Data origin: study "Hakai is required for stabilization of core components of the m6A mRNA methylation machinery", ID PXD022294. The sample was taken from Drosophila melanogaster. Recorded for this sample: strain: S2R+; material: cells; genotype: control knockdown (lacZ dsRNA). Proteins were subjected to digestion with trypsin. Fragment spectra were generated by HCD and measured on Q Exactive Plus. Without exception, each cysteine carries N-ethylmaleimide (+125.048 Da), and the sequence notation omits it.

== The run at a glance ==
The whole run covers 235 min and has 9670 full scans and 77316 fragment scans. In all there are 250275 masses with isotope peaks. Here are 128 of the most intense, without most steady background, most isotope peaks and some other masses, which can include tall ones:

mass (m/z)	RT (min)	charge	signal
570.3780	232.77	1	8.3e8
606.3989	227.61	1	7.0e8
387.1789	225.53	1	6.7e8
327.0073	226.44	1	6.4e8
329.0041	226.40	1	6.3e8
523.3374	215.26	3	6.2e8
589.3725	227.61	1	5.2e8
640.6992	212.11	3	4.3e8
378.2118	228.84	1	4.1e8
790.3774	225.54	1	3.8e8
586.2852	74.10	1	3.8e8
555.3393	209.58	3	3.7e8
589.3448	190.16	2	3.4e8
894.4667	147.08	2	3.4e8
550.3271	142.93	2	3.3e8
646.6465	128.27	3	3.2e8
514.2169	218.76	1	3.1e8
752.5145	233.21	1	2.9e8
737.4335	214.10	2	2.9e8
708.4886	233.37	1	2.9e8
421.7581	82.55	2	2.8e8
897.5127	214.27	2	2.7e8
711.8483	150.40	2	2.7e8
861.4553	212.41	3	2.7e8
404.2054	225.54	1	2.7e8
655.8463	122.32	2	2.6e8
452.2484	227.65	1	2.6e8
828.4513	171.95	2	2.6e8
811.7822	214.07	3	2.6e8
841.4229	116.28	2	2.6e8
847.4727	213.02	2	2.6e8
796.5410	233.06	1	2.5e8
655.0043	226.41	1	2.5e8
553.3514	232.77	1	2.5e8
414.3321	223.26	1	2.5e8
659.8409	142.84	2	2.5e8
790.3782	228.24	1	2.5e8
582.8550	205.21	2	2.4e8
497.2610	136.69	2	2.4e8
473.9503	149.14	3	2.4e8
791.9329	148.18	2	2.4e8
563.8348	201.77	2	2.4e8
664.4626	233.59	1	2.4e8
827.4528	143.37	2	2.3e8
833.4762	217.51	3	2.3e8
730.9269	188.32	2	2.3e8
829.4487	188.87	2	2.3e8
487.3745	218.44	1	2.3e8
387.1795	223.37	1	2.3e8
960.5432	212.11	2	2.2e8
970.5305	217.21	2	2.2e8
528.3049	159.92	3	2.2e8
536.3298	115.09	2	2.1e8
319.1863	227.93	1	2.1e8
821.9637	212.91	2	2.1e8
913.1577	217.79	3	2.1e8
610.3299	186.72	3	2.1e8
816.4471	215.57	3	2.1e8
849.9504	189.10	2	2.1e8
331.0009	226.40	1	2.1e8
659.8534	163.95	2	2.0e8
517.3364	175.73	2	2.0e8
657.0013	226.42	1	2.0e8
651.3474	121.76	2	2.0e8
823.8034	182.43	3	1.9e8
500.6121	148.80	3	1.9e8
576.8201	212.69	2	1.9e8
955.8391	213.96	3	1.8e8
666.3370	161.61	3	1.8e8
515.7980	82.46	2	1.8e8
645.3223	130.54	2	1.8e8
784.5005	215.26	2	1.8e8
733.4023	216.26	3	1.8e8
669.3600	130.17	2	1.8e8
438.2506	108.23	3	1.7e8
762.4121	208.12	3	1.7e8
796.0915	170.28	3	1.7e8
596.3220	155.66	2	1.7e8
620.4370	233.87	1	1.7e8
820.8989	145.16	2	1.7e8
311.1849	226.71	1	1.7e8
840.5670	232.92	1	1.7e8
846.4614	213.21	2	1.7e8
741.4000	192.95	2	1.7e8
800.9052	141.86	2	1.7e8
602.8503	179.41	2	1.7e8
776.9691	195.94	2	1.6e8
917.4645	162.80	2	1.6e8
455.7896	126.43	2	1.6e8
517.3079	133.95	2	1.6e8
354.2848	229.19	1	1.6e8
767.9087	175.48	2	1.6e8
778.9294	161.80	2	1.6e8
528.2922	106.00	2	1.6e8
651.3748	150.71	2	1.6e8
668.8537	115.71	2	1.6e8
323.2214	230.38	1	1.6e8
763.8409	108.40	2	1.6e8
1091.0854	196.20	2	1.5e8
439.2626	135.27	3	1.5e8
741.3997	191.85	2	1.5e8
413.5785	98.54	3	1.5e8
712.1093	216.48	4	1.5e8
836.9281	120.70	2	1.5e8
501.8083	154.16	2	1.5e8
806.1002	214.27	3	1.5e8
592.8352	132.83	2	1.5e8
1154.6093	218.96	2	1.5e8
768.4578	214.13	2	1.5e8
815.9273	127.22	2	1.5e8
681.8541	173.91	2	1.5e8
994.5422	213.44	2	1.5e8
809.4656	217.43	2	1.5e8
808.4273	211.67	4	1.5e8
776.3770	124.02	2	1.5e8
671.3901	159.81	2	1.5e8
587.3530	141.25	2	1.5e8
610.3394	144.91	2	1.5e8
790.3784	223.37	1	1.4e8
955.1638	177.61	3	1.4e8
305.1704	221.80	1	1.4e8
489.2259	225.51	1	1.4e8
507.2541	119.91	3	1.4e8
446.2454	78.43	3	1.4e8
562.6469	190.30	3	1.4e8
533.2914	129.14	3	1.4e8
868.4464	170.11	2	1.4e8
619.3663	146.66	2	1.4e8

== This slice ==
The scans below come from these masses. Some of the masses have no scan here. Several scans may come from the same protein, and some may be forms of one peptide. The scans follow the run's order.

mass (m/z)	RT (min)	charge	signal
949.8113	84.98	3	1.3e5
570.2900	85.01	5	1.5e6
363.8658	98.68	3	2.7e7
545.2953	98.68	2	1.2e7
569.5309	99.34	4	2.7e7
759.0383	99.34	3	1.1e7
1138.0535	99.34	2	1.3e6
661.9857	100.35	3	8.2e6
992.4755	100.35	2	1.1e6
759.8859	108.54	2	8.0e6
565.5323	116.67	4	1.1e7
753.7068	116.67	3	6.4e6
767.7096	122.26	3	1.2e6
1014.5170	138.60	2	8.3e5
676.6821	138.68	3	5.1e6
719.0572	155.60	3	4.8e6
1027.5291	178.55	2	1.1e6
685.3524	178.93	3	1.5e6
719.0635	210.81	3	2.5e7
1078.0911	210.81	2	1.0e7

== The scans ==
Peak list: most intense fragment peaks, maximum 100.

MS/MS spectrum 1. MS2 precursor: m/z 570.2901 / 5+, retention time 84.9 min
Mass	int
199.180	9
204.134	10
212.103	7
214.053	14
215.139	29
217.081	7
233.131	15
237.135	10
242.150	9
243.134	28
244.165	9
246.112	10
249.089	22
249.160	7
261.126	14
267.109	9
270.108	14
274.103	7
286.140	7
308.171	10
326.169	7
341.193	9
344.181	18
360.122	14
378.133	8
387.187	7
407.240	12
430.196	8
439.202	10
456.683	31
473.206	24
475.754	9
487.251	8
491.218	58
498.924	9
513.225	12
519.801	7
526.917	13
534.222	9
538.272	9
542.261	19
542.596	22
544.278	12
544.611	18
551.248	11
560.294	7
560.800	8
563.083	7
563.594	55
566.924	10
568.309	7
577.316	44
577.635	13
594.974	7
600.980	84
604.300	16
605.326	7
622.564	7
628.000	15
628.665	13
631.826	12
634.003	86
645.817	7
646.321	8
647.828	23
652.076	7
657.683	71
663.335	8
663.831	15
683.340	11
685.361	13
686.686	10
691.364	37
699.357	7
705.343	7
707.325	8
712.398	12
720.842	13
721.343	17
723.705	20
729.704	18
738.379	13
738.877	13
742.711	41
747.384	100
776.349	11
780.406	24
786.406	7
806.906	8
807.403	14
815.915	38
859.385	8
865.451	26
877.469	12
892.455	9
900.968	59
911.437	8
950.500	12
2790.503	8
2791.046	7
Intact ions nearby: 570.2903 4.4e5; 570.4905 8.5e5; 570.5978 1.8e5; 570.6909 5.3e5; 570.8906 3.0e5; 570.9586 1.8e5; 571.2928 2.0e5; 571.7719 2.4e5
Top candidate: IETM[Oxidation]LGDTAVAVHPQDDRYKHLHGK [99%]
What each peak is: 204.134: y2; 215.139: a2; 217.081: int. DT; 233.131: int. M[Oxidation]L-CO; 237.135: int. VH; 242.150: int. AVA; 243.134: b2; 249.089: int. TM[Oxidation]; 261.126: int. M[Oxidation]L; 274.103: int. GDT; 286.140: int. LGD; 308.171: int. AVH; 326.169: b3-H2O; 341.193: y3; 344.181: b3; 360.122: int. ETM[Oxidation]-H2O; 378.133: int. ETM[Oxidation]; 387.187: int. LGDT; 407.240: int. VAVH; 473.206: b4-H2O; 491.218: b4; 519.801: y8^2; 544.278: y13^3; 544.611: y13^3 iso1; 568.309: y9-H2O^2; 577.316: y9^2; 600.980: y15^3; 604.300: b5; 634.003: y16^3; 657.683: y17^3; 691.364: y18^3; 729.704: y19^3; 738.379: y12-H2O^2; 738.877: y12-NH3^2; 747.384: y12^2; 776.349: b7; 786.406: y21^3; 806.906: y13-H2O^2; 807.403: y13-NH3^2; 815.915: y13^2; 859.385: b8-H2O; 865.451: y14^2; 892.455: y15-NH3^2; 900.968: y15^2; 950.500: y16^2

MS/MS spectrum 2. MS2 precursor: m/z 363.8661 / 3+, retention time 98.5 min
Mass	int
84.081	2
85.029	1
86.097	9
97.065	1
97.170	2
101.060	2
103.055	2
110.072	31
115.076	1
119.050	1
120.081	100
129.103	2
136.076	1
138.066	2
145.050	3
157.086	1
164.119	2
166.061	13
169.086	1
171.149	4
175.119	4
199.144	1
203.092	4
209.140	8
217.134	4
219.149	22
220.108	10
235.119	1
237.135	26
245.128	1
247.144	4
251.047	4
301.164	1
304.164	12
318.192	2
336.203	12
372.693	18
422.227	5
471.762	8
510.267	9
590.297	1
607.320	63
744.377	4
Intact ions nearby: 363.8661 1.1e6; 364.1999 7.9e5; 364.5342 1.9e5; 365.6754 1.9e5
Top candidate: FVVHPFSTR [99%]
What each peak is: 110.072: imm(H); 120.081: imm(F); 171.149: int. VV-CO; 175.119: y1; 199.144: int. VV; 209.140: int. VH-CO; 217.134: int. PF-CO; 219.149: a2; 235.119: int. HP; 237.135: int. VH; 245.128: int. PF; 247.144: b2; 304.164: y5^2; 336.203: int. VVH; 372.693: y6^2; 422.227: y7^2; 471.762: y8^2; 510.267: y4; 590.297: y5-NH3; 607.320: y5; 744.377: y6

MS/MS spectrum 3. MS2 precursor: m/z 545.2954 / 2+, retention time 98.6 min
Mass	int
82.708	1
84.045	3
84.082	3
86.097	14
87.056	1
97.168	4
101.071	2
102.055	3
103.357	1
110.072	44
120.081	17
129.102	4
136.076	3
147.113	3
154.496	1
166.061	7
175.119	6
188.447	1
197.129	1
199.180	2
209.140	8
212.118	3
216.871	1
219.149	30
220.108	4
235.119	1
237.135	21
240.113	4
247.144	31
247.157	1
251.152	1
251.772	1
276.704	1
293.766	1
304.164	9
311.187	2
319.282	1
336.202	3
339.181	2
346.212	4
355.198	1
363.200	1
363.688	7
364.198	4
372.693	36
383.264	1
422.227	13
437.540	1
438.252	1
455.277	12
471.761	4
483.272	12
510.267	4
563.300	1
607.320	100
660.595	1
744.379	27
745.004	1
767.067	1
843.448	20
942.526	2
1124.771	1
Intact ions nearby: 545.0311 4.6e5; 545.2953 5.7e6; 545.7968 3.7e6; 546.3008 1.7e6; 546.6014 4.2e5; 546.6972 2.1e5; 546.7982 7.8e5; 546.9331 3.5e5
Same neutral mass as scan 2, at another charge and at about the same time. Shared peaks include scan 2's y1, y4, y5, y5^2, y6, y6^2, y7^2 and y8^2.
Top candidate: FVVHPFSTR [99%]
What each peak is: 110.072: imm(H); 120.081: imm(F); 175.119: y1; 209.140: int. VH-CO; 219.149: a2; 235.119: int. HP; 237.135: int. VH; 247.144: b2; 304.164: y5^2; 336.202: int. VVH; 346.212: b3; 355.198: b6-H2O^2; 363.200: y3; 363.688: y6-H2O^2; 364.198: b6^2; 372.693: y6^2; 422.227: y7^2; 455.277: a4; 471.761: y8^2; 483.272: b4; 510.267: y4; 607.320: y5; 744.379: y6; 843.448: y7

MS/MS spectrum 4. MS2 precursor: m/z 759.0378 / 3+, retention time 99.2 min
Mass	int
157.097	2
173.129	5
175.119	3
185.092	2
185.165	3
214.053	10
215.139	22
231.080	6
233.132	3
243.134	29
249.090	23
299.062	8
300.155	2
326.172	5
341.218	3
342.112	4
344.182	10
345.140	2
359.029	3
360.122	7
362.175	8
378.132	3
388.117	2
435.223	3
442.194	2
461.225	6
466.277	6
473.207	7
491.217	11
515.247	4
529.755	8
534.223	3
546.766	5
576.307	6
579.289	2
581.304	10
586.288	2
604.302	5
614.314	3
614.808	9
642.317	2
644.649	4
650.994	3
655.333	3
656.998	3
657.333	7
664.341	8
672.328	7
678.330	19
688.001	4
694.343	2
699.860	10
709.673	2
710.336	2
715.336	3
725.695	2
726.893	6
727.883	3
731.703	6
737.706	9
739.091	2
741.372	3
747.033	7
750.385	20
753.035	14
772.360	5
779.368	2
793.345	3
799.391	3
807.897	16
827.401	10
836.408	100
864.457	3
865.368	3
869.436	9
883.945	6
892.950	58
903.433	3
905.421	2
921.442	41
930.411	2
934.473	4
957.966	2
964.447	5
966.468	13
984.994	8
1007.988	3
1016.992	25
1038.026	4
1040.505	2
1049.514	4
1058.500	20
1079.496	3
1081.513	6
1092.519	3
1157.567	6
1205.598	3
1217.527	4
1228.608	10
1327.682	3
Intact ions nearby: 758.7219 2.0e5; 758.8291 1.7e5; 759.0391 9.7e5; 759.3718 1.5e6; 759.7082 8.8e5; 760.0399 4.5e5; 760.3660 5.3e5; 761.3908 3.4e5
Against scan 1, this peptide measures about 572.32 Da lighter. The peaks in common include that scan's b2, b3, b4 and b5. Shifted by that mass, divided by the ion's charge: scan 1's y12^2 to 461.225 (y7^2 here), y13^2 to 529.755 (y8^2 here), y14^2 to 579.289 (y9^2 here), y15^2 to 614.808 (y10^2 here), y16^2 to 664.341 (y11^2 here).
Top candidate: IETM[Oxidation]LGDTAVAVHPQDDRYK [99%]
What each peak is: 215.139: a2; 231.080: int. TM[Oxidation]-H2O; 243.134: b2; 249.090: int. TM[Oxidation]; 326.172: b3-H2O; 341.218: int. AVAV; 344.182: b3; 345.140: int. GDTA; 360.122: int. ETM[Oxidation]-H2O; 362.175: int. TM[Oxidation]L; 378.132: int. ETM[Oxidation]; 461.225: y7^2; 466.277: y3; 473.207: b4-H2O; 491.217: b4; 529.755: y8^2; 576.307: a5; 579.289: y9^2; 581.304: y4; 586.288: b5-H2O; 604.302: b5; 614.808: y10^2; 644.649: y17^3; 655.333: y11-H2O^2; 664.341: y11^2; 678.330: y18^3; 699.860: y12^2; 737.706: precursor-CH4SO^3; 741.372: y13-H2O^2; 750.385: y13^2; 753.035: precursor-H2O^3; 799.391: y14-NH3^2; 807.897: y14^2; 827.401: y15-H2O^2; 836.408: y15^2; 883.945: y16-H2O^2; 892.950: y16^2; 903.433: y7-H2O; 905.421: b17^2; 921.442: y7; 934.473: y17-CH4SO^2; 966.468: y17^2; 984.994: y18-CH4SO^2; 1007.988: y18-H2O^2; 1016.992: y18^2; 1049.514: y19-CH4SO^2; 1058.500: y8; 1081.513: y19^2; 1157.567: y9; 1228.608: y10; 1327.682: y11

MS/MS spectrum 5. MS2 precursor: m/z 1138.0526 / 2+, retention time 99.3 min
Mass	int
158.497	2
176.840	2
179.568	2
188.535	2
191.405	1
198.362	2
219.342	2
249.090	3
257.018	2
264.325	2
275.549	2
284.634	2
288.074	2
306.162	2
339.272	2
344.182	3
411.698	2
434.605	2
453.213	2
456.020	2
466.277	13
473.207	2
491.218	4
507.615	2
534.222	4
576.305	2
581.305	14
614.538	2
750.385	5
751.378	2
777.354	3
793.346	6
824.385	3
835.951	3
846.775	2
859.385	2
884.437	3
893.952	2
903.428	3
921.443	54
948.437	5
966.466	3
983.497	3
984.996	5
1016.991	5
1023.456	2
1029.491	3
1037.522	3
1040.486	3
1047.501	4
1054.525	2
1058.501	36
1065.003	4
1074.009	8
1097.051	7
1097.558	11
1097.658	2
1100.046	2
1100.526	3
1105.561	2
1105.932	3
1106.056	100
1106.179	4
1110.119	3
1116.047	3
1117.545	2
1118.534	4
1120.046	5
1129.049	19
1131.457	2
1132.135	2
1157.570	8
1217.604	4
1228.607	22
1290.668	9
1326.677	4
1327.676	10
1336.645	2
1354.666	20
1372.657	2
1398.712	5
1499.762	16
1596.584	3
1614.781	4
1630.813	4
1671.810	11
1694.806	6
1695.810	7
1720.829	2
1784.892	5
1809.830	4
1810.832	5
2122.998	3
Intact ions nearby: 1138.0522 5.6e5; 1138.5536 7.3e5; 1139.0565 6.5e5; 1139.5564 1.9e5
The same neutral mass as scan 4, at another charge and at about the same time. The peaks in common include scan 4's y7, y8, y9, y10, y11, y13^2, y17^2 and y18^2.
Top candidate: IETM[Oxidation]LGDTAVAVHPQDDRYK [99%]
What each peak is: 249.090: int. TM[Oxidation]; 344.182: b3; 466.277: y3; 473.207: b4-H2O; 491.218: b4; 581.305: y4; 750.385: y13^2; 824.385: y6; 859.385: b8-H2O; 884.437: y16-NH3^2; 903.428: y7-H2O; 921.443: y7; 948.437: b9; 966.466: y17^2; 984.996: y18-CH4SO^2; 1016.991: y18^2; 1029.491: b10-H2O; 1040.486: y8-H2O; 1047.501: b10; 1058.501: y8; 1065.003: b19^2; 1100.526: b11-H2O; 1106.056: precursor-CH4SO^2; 1118.534: b11; 1129.049: precursor-H2O^2; 1157.570: y9; 1217.604: b12; 1228.607: y10; 1290.668: b13-CH4SO; 1326.677: a13; 1327.676: y11; 1336.645: b13-H2O; 1354.666: b13; 1398.712: y12; 1499.762: y13; 1614.781: y14; 1630.813: b16-CH4SO; 1671.810: y15; 1694.806: b16; 1695.810: b16 iso1; 1784.892: y16; 1809.830: b17; 1810.832: b17 iso1

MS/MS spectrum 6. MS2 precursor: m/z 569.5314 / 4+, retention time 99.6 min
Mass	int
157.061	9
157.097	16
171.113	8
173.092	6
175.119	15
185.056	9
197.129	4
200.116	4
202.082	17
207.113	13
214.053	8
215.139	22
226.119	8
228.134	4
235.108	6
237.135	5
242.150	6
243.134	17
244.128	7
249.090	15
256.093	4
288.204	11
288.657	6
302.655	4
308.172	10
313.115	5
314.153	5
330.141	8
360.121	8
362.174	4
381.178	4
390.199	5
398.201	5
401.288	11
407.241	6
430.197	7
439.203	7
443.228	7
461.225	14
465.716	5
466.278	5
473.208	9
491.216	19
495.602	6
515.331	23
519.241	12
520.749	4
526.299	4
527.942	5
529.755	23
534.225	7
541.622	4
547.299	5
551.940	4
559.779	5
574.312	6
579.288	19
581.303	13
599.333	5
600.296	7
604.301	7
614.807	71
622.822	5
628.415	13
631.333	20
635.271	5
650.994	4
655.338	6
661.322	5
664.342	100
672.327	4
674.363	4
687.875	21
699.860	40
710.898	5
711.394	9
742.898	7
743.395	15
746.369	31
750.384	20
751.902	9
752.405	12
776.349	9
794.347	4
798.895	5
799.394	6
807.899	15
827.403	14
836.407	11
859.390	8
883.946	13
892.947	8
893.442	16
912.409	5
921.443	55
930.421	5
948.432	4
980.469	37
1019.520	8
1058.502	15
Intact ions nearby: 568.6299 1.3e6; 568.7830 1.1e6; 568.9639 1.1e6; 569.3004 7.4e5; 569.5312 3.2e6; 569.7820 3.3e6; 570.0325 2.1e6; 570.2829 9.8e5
The same neutral mass as scan 4, at another charge and at about the same time. Recurring here: scan 4's y9^2, y10^2, y11^2, y12^2, y13^2, y14^2, y15^2 and y16^2.
Top candidate: IETM[Oxidation]LGDTAVAVHPQDDRYK [99%]
What each peak is: 171.113: int. LG; 173.092: int. TA; 215.139: a2; 226.119: int. PQ; 237.135: int. VH; 242.150: int. AVA; 243.134: b2; 249.090: int. TM[Oxidation]; 308.172: int. AVH; 362.174: int. TM[Oxidation]L; 407.241: int. VAVH; 443.228: y11^3; 461.225: y7^2; 466.278: y3; 473.208: b4-H2O; 491.216: b4; 520.749: y8-H2O^2; 529.755: y8^2; 579.288: y9^2; 581.303: y4; 604.301: b5; 614.807: y10^2; 655.338: y11-H2O^2; 661.322: b6; 664.342: y11^2; 699.860: y12^2; 750.384: y13^2; 776.349: b7; 798.895: y14-H2O^2; 799.394: y14-H2O^2 iso1; 807.899: y14^2; 827.403: y15-H2O^2; 836.407: y15^2; 859.390: b8-H2O; 883.946: y16-H2O^2; 892.947: y16^2; 921.443: y7; 930.421: b9-H2O; 948.432: b9; 1058.502: y8
Looks chimeric with: SNQLNKDEM[Oxidation]LNIIR (3+, m/z 568.63): 175.119: y1; 202.082: b2; 288.204: y2; 330.141: b3; 401.288: y3; 515.331: y4; 628.415: y5; 1019.520: y8

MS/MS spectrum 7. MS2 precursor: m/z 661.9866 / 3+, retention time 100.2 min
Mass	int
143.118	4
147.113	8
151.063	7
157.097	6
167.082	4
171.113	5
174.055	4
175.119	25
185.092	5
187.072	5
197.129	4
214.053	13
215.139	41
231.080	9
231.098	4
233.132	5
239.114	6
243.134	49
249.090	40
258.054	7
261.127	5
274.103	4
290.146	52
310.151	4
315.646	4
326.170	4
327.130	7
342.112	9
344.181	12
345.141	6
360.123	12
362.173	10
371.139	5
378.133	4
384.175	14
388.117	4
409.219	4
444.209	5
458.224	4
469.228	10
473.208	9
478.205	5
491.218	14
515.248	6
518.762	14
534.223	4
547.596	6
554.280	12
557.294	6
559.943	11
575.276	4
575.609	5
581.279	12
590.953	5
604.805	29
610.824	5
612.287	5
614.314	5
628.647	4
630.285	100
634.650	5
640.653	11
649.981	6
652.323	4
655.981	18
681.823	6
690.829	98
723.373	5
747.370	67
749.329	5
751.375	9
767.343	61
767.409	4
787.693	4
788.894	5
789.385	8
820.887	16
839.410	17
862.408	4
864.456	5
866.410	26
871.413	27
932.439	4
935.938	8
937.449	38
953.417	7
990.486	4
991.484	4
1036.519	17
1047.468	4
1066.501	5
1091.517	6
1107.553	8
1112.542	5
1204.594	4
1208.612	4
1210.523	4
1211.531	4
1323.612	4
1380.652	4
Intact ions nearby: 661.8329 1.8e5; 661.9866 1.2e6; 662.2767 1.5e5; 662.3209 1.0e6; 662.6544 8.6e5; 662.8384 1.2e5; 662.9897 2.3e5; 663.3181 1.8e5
Relative to scan 5, the neutral mass is about 291.15 Da lighter. Recurring here: scan 5's b3 and b4. Shifted by that mass: scan 5's y3 to 175.119 (y1 here), y4 to 290.146 (y2 here), y7 to 630.285 (y5 here), y8 to 767.343 (y6 here), y9 to 866.410 (y7 here).
Top candidate: IETM[Oxidation]LGDTAVAVHPQDDR [99%]
What each peak is: 143.118: int. LG-CO; 171.113: int. LG; 175.119: y1; 215.139: a2; 231.080: int. TM[Oxidation]-H2O; 231.098: int. ET; 233.132: int. M[Oxidation]L-CO; 243.134: b2; 249.090: int. TM[Oxidation]; 261.127: int. M[Oxidation]L; 274.103: int. GDT; 290.146: y2; 315.646: y5^2; 326.170: b3-H2O; 344.181: b3; 345.141: int. GDTA; 360.123: int. ETM[Oxidation]-H2O; 362.173: int. TM[Oxidation]L; 378.133: int. ETM[Oxidation]; 384.175: y6^2; 469.228: y8^2; 473.208: b4-H2O; 478.205: int. HPQD; 491.218: b4; 518.762: y9^2; 547.596: y15^3; 554.280: y10^2; 581.279: y16^3; 604.805: y11^2; 630.285: y5; 640.653: precursor-CH4SO^3; 655.981: precursor-H2O^3; 681.823: y13-H2O^2; 690.829: y13^2; 747.370: y14^2; 749.329: y6-H2O; 767.343: y6; 788.894: y15-CH4SO^2; 820.887: y15^2; 839.410: y16-CH4SO^2; 862.408: y16-H2O^2; 866.410: y7; 871.413: y16^2; 935.938: y17^2; 937.449: y8; 1036.519: y9; 1107.553: y10; 1208.612: y11; 1380.652: y13

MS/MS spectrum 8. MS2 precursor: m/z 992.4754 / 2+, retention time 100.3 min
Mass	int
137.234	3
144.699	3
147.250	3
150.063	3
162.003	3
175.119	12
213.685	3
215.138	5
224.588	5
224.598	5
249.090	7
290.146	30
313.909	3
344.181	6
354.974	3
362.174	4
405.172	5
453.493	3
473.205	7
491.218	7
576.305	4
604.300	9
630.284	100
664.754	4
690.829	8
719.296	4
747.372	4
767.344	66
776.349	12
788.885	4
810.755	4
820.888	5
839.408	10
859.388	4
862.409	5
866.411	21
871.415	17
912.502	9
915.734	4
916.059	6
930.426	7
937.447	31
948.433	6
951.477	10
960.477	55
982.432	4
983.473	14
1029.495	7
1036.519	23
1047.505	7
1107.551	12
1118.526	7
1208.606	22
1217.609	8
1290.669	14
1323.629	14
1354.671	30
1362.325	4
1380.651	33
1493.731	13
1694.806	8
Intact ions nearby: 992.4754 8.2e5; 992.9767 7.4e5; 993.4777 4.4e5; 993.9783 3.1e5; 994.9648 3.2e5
Same neutral mass as scan 7, at another charge and at about the same time. Recurring here: scan 7's y9, y10, y11, y13, y13^2, y14^2, y15^2 and y16^2.
Top candidate: IETM[Oxidation]LGDTAVAVHPQDDR [99%]
What each peak is: 175.119: y1; 215.138: a2; 249.090: int. TM[Oxidation]; 290.146: y2; 344.181: b3; 362.174: int. TM[Oxidation]L; 405.172: y3; 473.205: b4-H2O; 491.218: b4; 576.305: a5; 604.300: b5; 630.284: y5; 690.829: y13^2; 747.372: y14^2; 767.344: y6; 776.349: b7; 788.885: y15-CH4SO^2; 820.888: y15^2; 839.408: y16-CH4SO^2; 859.388: b8-H2O; 862.409: y16-H2O^2; 866.411: y7; 871.415: y16^2; 930.426: b9-H2O; 937.447: y8; 948.433: b9; 960.477: precursor-CH4SO^2; 983.473: precursor-H2O^2; 1029.495: b10-H2O; 1036.519: y9; 1047.505: b10; 1107.551: y10; 1208.606: y11; 1217.609: b12; 1290.669: b13-CH4SO; 1323.629: y12; 1354.671: b13; 1380.651: y13; 1493.731: y14; 1694.806: b16

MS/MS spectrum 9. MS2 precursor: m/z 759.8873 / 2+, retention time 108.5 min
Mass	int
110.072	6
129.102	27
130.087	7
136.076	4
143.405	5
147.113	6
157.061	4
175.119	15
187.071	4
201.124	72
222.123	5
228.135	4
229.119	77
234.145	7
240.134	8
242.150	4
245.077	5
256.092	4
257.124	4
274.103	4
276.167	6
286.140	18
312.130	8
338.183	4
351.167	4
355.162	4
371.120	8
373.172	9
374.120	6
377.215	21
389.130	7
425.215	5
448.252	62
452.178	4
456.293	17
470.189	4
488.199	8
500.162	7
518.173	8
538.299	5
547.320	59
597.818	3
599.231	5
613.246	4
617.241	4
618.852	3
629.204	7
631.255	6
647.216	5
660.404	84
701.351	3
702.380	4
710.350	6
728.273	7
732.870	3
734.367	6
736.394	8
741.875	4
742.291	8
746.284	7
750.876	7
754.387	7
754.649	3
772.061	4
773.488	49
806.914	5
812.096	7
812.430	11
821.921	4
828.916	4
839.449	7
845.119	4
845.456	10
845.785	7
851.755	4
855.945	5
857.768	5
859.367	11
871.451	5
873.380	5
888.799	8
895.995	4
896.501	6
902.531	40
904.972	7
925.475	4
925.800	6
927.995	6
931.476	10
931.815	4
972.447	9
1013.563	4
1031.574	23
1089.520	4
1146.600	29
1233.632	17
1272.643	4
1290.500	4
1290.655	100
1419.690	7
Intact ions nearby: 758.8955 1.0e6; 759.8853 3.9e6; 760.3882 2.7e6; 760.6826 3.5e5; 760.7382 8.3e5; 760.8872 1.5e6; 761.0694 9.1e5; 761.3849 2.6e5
Top candidate: VEGSDEEIIVATTR [99%]
What each peak is: 175.119: y1; 187.071: int. EG; 201.124: a2; 229.119: b2; 245.077: int. DE; 256.092: int. EGS-H2O; 274.103: int. EGS; 276.167: y2; 286.140: b3; 355.162: b4-H2O; 373.172: b4; 374.120: int. DEE; 377.215: y3; 389.130: int. EGSD; 448.252: y4; 470.189: b5-H2O; 488.199: b5; 547.320: y5; 599.231: b6-H2O; 617.241: b6; 660.404: y6; 701.351: y13-H2O^2; 710.350: y13^2; 728.273: b7-H2O; 746.284: b7; 750.876: precursor-H2O^2; 773.488: y7; 859.367: b8; 902.531: y8; 972.447: b9; 1013.563: y9-H2O; 1031.574: y9; 1146.600: y10; 1233.632: y11; 1272.643: y12-H2O; 1290.655: y12; 1419.690: y13
Looks chimeric with: SSHLIVM[Oxidation]AATNRPNSIDPALR (3+, m/z 760.40): 312.130: b3; 425.215: b4; 456.293: y4; 538.299: b5

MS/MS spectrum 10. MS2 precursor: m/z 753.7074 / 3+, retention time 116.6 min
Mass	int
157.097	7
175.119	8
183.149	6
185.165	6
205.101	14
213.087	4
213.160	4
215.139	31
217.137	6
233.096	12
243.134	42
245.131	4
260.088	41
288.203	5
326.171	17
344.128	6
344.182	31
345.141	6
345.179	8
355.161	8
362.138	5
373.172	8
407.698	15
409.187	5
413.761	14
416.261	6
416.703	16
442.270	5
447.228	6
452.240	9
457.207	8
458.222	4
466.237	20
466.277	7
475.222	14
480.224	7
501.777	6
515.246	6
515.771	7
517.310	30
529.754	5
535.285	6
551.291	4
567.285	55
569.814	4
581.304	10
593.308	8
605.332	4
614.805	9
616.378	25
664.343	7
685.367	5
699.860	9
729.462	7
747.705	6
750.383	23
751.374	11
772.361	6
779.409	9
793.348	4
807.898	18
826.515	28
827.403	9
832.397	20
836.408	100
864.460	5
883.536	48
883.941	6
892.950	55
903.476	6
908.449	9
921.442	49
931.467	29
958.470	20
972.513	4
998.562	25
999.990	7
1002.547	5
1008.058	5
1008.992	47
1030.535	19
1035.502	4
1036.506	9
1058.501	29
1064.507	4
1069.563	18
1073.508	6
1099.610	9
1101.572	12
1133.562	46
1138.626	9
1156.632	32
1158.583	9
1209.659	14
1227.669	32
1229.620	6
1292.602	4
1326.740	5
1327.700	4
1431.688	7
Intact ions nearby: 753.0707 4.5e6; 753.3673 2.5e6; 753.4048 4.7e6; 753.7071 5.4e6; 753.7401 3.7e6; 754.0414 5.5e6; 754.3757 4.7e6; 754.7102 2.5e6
Compared with scan 5, this peptide measures about 15.99 Da lighter. Recurring here: that scan's b3, y3, y4, y7, y8 and y13^2. Moved by the same mass, divided by the ion's charge: scan 5's b4 to 475.222, y17^2 to 958.470, y18^2 to 1008.992.
Top candidate: IETMLGDTAVAVHPQDDRYK [99%]
What each peak is: 215.139: a2; 243.134: b2; 326.171: b3-H2O; 344.128: int. ETM-H2O; 344.182: b3; 345.141: int. GDTA; 362.138: int. ETM; 447.228: a4; 457.207: b4-H2O; 466.277: y3; 475.222: b4; 529.754: y8^2; 581.304: y4; 614.805: y10^2; 664.343: y11^2; 699.860: y12^2; 747.705: precursor-H2O^3; 750.383: y13^2; 807.898: y14^2; 827.403: y15-H2O^2; 836.408: y15^2; 883.941: y16-H2O^2; 892.950: y16^2; 921.442: y7; 958.470: y17^2; 999.990: y18-H2O^2; 1008.992: y18^2; 1058.501: y8; 1064.507: y19-H2O^2; 1073.508: y19^2
Looks chimeric with: LREGQTM[Oxidation]VVAGTDGPIVTQIR (3+, m/z 753.07): 175.119: y1; 288.203: y2; 416.261: y3; 517.310: y4; 616.378: y5; 685.367: b6; 729.462: y6; 826.515: y7; 832.397: b7; 883.536: y8; 931.467: b8; 998.562: y9; 1030.535: b9; 1099.610: y10; 1101.572: b10; 1156.632: y11; 1227.669: y12; 1326.740: y13; 1431.688: b14

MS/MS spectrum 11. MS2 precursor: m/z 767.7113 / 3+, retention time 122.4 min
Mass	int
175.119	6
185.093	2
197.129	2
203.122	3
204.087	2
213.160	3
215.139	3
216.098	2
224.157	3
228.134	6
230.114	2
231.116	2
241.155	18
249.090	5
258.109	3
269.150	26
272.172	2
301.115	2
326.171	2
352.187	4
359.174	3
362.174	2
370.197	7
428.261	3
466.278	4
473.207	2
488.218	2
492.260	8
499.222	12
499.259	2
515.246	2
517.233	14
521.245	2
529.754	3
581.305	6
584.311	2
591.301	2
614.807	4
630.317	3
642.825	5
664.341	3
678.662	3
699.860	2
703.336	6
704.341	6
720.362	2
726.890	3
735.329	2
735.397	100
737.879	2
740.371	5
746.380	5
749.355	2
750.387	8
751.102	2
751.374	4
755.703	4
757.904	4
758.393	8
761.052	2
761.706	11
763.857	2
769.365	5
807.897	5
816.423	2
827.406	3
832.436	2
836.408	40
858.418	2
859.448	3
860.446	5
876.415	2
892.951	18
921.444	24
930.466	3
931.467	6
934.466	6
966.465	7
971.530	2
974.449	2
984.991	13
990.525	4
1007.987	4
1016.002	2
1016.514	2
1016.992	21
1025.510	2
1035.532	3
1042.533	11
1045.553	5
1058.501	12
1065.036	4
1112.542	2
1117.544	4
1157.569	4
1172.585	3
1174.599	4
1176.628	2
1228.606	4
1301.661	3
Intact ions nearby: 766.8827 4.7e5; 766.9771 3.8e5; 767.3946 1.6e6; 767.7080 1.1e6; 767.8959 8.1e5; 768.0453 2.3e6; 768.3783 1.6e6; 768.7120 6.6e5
Compared with scan 6, the neutral mass is about 26.02 Da heavier. Recurring here: that scan's y8^2, y10^2, y11^2, y12^2, y13^2, y14^2, y15^2 and y16^2. Shifted by that mass: that scan's b2 to 269.150, b4 to 517.233, b5 to 630.317, b9 to 974.449.
Top candidate: [Delta:H(2)C(2)]-IETM[Oxidation]LGDTAVAVHPQDDRYK [85%]
What each peak is: 241.155: a2; 249.090: int. TM[Oxidation]; 269.150: b2; 352.187: b3-H2O; 362.174: int. TM[Oxidation]L; 370.197: b3; 466.278: y3; 499.222: b4-H2O; 517.233: b4; 521.245: y8-NH3^2; 529.754: y8^2; 581.305: y4; 614.807: y10^2; 630.317: b5; 664.341: y11^2; 699.860: y12^2; 746.380: precursor-CH4SO^3; 750.387: y13^2; 761.706: precursor-H2O^3; 807.897: y14^2; 827.406: y15-H2O^2; 836.408: y15^2; 892.951: y16^2; 921.444: y7; 934.466: y17-CH4SO^2; 966.465: y17^2; 974.449: b9; 984.991: y18-CH4SO^2; 1007.987: y18-H2O^2; 1016.992: y18^2; 1058.501: y8; 1157.569: y9; 1228.606: y10

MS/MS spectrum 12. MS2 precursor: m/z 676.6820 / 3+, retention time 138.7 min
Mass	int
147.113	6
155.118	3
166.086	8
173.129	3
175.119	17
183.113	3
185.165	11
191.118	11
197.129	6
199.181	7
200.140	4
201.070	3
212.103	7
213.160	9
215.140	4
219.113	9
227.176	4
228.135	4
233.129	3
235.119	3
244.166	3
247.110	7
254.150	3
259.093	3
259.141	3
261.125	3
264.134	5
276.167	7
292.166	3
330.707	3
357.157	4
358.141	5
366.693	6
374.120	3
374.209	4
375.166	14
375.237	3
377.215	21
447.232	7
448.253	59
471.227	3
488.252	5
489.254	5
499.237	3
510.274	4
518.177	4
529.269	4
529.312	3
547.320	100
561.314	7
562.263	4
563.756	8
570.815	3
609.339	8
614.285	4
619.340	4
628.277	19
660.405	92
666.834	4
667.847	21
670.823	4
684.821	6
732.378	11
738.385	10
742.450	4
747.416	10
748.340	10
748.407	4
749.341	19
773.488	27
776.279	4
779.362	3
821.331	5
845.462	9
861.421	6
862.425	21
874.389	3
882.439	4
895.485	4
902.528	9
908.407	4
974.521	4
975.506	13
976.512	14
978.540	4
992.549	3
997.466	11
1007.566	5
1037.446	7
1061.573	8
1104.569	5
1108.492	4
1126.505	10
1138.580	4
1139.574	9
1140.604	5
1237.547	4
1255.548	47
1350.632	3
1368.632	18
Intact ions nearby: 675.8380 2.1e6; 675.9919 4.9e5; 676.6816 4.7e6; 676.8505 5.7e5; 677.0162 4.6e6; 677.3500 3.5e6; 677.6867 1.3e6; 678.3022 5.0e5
Compared with scan 9, the neutral mass is about 509.26 Da heavier. Shared peaks include that scan's y1, y2, y3, y4, y5, y6, y7 and y8. Shifted by that mass: scan 9's b2 to 738.385 (b6 here), b4 to 882.439 (b8 here), b5 to 997.466 (b9 here), b6 to 1126.505 (b10 here), b7 to 1255.548 (b11 here).
Top candidate: FAYKVEGSDEEIIVATTR [99%]
What each peak is: 175.119: y1; 185.165: int. IV-CO; 191.118: a2; 199.181: int. II-CO; 213.160: int. IV; 219.113: b2; 227.176: int. II; 259.093: int. EE; 259.141: y2-NH3; 276.167: y2; 292.166: int. YK; 330.707: y6^2; 374.120: int. DEE; 377.215: y3; 448.253: y4; 499.237: b9^2; 510.274: b4; 529.312: y5-H2O; 547.320: y5; 563.756: b10^2; 609.339: b5; 628.277: b11^2; 660.405: y6; 684.821: b12^2; 738.385: b6; 773.488: y7; 882.439: b8; 902.528: y8; 997.466: b9; 1108.492: b10-H2O; 1126.505: b10; 1237.547: b11-H2O; 1255.548: b11; 1350.632: b12-H2O; 1368.632: b12
Looks chimeric with: QYSNLSVWVTR (2+, m/z 676.85): 375.237: y3; 561.314: y4; 747.416: y6; 1061.573: y9

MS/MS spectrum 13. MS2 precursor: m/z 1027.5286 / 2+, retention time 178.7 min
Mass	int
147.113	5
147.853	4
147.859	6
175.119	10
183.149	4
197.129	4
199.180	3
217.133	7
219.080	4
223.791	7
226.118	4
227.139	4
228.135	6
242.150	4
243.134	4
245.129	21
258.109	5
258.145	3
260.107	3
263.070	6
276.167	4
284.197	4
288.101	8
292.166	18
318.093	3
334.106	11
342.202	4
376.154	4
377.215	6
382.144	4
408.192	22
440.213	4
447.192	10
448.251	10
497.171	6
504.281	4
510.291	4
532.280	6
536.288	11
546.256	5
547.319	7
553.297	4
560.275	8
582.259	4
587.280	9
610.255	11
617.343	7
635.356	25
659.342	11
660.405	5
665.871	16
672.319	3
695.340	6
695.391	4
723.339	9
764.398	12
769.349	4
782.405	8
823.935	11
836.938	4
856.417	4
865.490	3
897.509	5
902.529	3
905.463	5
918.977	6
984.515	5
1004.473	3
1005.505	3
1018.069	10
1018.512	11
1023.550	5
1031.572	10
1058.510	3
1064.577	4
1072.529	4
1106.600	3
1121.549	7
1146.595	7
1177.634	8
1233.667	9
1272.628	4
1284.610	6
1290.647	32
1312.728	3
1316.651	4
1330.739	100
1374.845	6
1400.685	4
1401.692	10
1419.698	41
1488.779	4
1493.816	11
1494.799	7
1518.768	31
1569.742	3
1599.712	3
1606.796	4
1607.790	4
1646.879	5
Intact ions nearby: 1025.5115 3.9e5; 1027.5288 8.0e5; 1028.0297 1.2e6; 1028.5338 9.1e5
Compared with scan 12, the neutral mass is about 26.02 Da heavier. Shared peaks include scan 12's y1, y2, y3, y4, y5, y6 and y8. Moved by the same mass: that scan's b2 to 245.129, b4 to 536.288, b5 to 635.356, b6 to 764.398.
Top candidate: [Delta:H(2)C(2)]-FAYKVEGSDEEIIVATTR [85%]
What each peak is: 175.119: y1; 217.133: a2; 245.129: b2; 276.167: y2; 284.197: int. IVA; 377.215: y3; 408.192: b3; 448.251: y4; 536.288: b4; 547.319: y5; 617.343: b5-H2O; 635.356: b5; 660.405: y6; 764.398: b6; 823.935: y15^2; 902.529: y8; 905.463: y16^2; 1018.512: precursor-H2O^2; 1031.572: y9; 1146.595: y10; 1290.647: y12; 1401.692: y13-H2O; 1419.698: y13; 1518.768: y14; 1606.796: b14; 1607.790: b14 iso1

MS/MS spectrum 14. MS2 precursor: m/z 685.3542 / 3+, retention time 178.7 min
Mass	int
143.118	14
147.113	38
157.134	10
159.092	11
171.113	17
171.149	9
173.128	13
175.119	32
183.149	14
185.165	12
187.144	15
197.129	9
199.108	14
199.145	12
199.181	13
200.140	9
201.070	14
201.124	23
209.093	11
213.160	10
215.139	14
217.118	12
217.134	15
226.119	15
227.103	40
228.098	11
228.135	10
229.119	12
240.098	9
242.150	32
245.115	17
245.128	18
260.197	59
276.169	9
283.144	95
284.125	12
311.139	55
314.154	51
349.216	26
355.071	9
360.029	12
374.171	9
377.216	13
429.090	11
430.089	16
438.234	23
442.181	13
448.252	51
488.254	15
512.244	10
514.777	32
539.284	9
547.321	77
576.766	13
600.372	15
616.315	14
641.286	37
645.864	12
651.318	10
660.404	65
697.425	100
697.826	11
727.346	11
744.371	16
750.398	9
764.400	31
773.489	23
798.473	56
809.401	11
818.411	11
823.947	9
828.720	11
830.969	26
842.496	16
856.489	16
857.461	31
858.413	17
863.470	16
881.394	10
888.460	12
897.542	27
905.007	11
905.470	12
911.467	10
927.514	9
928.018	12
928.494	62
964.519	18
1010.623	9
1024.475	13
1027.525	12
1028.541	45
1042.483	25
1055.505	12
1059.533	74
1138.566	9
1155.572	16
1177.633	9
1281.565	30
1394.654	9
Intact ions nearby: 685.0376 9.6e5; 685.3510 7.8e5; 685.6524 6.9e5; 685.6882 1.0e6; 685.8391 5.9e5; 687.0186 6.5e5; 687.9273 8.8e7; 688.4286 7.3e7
The same neutral mass as scan 13, at another charge and at about the same time. The peaks in common include that scan's b6, y1, y2, y3, y4, y5, y6 and y16^2.
Top candidate: [Delta:H(2)C(2)]-FAYKVEGSDEEIIVATTR [65%]
What each peak is: 175.119: y1; 217.134: a2; 245.128: b2; 276.169: y2; 377.216: y3; 448.252: y4; 512.244: b9^2; 547.321: y5; 576.766: b10^2; 641.286: b11^2; 660.404: y6; 697.826: b12^2; 764.400: b6; 773.489: y7; 905.470: y16^2; 1027.525: precursor^2; 1281.565: b11; 1394.654: b12

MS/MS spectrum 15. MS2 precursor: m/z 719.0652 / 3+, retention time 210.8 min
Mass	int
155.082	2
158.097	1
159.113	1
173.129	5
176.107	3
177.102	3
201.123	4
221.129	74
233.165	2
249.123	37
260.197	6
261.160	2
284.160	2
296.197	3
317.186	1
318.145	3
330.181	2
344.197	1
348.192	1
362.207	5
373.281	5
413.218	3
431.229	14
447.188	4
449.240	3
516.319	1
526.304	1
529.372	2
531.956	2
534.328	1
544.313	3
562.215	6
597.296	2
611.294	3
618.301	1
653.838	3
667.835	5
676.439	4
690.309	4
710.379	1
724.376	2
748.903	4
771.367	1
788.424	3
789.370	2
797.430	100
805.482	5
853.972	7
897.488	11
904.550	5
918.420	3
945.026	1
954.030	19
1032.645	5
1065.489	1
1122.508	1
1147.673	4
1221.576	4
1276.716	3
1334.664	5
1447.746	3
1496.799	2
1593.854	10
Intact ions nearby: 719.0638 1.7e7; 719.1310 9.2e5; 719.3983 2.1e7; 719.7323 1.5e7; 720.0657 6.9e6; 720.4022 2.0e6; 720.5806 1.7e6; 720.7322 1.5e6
Top candidate: TFLSIPGYEDKVEFGVLIK [90%]
What each peak is: 155.082: int. PG; 173.129: int. LS-CO; 201.123: int. LS; 221.129: a2; 233.165: int. FL-CO; 249.123: b2; 260.197: y2; 261.160: int. FL; 318.145: int. PGY; 330.181: int. FLS-H2O; 344.197: b3-H2O; 348.192: int. FLS; 362.207: b3; 373.281: y3; 431.229: b4-H2O; 447.188: int. PGYE; 449.240: b4; 529.372: y5; 544.313: b5-H2O; 562.215: int. PGYED; 676.439: y6; 690.309: int. PGYEDK; 748.903: y13^2; 788.424: y14-H2O^2; 797.430: y14^2; 805.482: y7; 853.972: y15^2; 897.488: y16^2; 904.550: y8; 945.026: y17-H2O^2; 954.030: y17^2; 1032.645: y9; 1147.673: y10; 1276.716: y11; 1496.799: y13; 1593.854: y14

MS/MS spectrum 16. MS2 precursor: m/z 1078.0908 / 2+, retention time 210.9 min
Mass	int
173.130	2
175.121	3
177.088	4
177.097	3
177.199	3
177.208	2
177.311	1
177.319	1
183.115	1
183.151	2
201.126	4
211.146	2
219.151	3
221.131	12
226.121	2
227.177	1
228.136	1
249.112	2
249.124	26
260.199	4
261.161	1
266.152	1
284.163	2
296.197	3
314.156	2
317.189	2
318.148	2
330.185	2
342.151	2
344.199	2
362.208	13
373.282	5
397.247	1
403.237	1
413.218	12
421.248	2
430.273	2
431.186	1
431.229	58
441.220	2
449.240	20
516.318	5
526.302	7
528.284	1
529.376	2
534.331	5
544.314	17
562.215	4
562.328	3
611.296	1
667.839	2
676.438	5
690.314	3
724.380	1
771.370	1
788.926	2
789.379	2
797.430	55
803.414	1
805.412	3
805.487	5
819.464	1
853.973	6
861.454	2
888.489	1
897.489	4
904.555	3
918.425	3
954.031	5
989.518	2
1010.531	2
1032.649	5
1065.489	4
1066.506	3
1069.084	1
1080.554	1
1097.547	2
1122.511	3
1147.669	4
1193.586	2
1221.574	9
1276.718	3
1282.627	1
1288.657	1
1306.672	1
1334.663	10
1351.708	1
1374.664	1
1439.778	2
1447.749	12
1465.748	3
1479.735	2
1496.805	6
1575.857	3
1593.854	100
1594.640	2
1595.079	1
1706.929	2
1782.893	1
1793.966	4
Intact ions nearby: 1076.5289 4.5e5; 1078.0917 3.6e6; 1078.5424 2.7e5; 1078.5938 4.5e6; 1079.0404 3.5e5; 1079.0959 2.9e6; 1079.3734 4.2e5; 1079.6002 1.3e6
Same neutral mass as scan 15, at another charge and at about the same time. Recurring here: that scan's y10, y11, y13, y14, y14^2, y15^2, y16^2 and y17^2.
Top candidate: TFLSIPGYEDKVEFGVLIK [99%]
What each peak is: 173.130: int. LS-CO; 183.115: int. LS-H2O; 183.151: int. IP-CO; 201.126: int. LS; 211.146: int. IP; 221.131: a2; 227.177: int. LI; 249.124: b2; 260.199: y2; 261.161: int. FL; 318.148: int. PGY; 344.199: b3-H2O; 362.208: b3; 373.282: y3; 421.248: a4; 431.229: b4-H2O; 449.240: b4; 529.376: y5; 534.331: a5; 544.314: b5-H2O; 562.215: int. PGYED; 562.328: b5; 676.438: y6; 690.314: int. PGYEDK; 788.926: y14-NH3^2; 797.430: y14^2; 805.487: y7; 853.973: y15^2; 861.454: b8-H2O; 888.489: y16-H2O^2; 897.489: y16^2; 904.555: y8; 954.031: y17^2; 1032.649: y9; 1069.084: precursor-H2O^2; 1147.669: y10; 1276.718: y11; 1439.778: y12; 1479.735: b13; 1496.805: y13; 1575.857: y14-H2O; 1593.854: y14; 1706.929: y15; 1782.893: b16; 1793.966: y16

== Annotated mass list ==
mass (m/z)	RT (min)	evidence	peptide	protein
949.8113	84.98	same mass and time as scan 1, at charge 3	IETM[Oxidation]LGDTAVAVHPQDDRYKHLHGK	ValRS
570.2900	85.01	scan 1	IETM[Oxidation]LGDTAVAVHPQDDRYKHLHGK	ValRS
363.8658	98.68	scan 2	FVVHPFSTR	ValRS
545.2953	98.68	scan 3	FVVHPFSTR	ValRS
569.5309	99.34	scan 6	IETM[Oxidation]LGDTAVAVHPQDDRYK	ValRS
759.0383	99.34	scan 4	IETM[Oxidation]LGDTAVAVHPQDDRYK	ValRS
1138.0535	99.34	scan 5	IETM[Oxidation]LGDTAVAVHPQDDRYK	ValRS
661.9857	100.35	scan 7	IETM[Oxidation]LGDTAVAVHPQDDR	ValRS
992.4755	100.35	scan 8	IETM[Oxidation]LGDTAVAVHPQDDR	ValRS
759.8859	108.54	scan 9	VEGSDEEIIVATTR	ValRS
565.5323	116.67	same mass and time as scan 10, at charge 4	IETMLGDTAVAVHPQDDRYK	ValRS
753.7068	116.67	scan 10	IETMLGDTAVAVHPQDDRYK	ValRS
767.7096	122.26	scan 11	[Delta:H(2)C(2)]-IETM[Oxidation]LGDTAVAVHPQDDRYK	ValRS
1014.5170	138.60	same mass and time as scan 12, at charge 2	FAYKVEGSDEEIIVATTR	ValRS
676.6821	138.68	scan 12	FAYKVEGSDEEIIVATTR	ValRS
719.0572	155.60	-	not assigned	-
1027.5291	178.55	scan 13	[Delta:H(2)C(2)]-FAYKVEGSDEEIIVATTR	ValRS
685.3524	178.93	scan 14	[Delta:H(2)C(2)]-FAYKVEGSDEEIIVATTR (uncertain)	ValRS, if the peptide is right
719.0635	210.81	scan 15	TFLSIPGYEDKVEFGVLIK	ValRS
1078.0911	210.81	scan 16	TFLSIPGYEDKVEFGVLIK	ValRS

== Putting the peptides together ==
- Scans 1, 2, 3, 4, 5, 6, 7, 8, 9, 10, 11, 12, 13, 15 and 16: 7 peptides of Valine--tRNA ligase (ValRS, Q960E6). These scans cover residues 293-363 of its 1049 residues. Scan 14 may belong here too.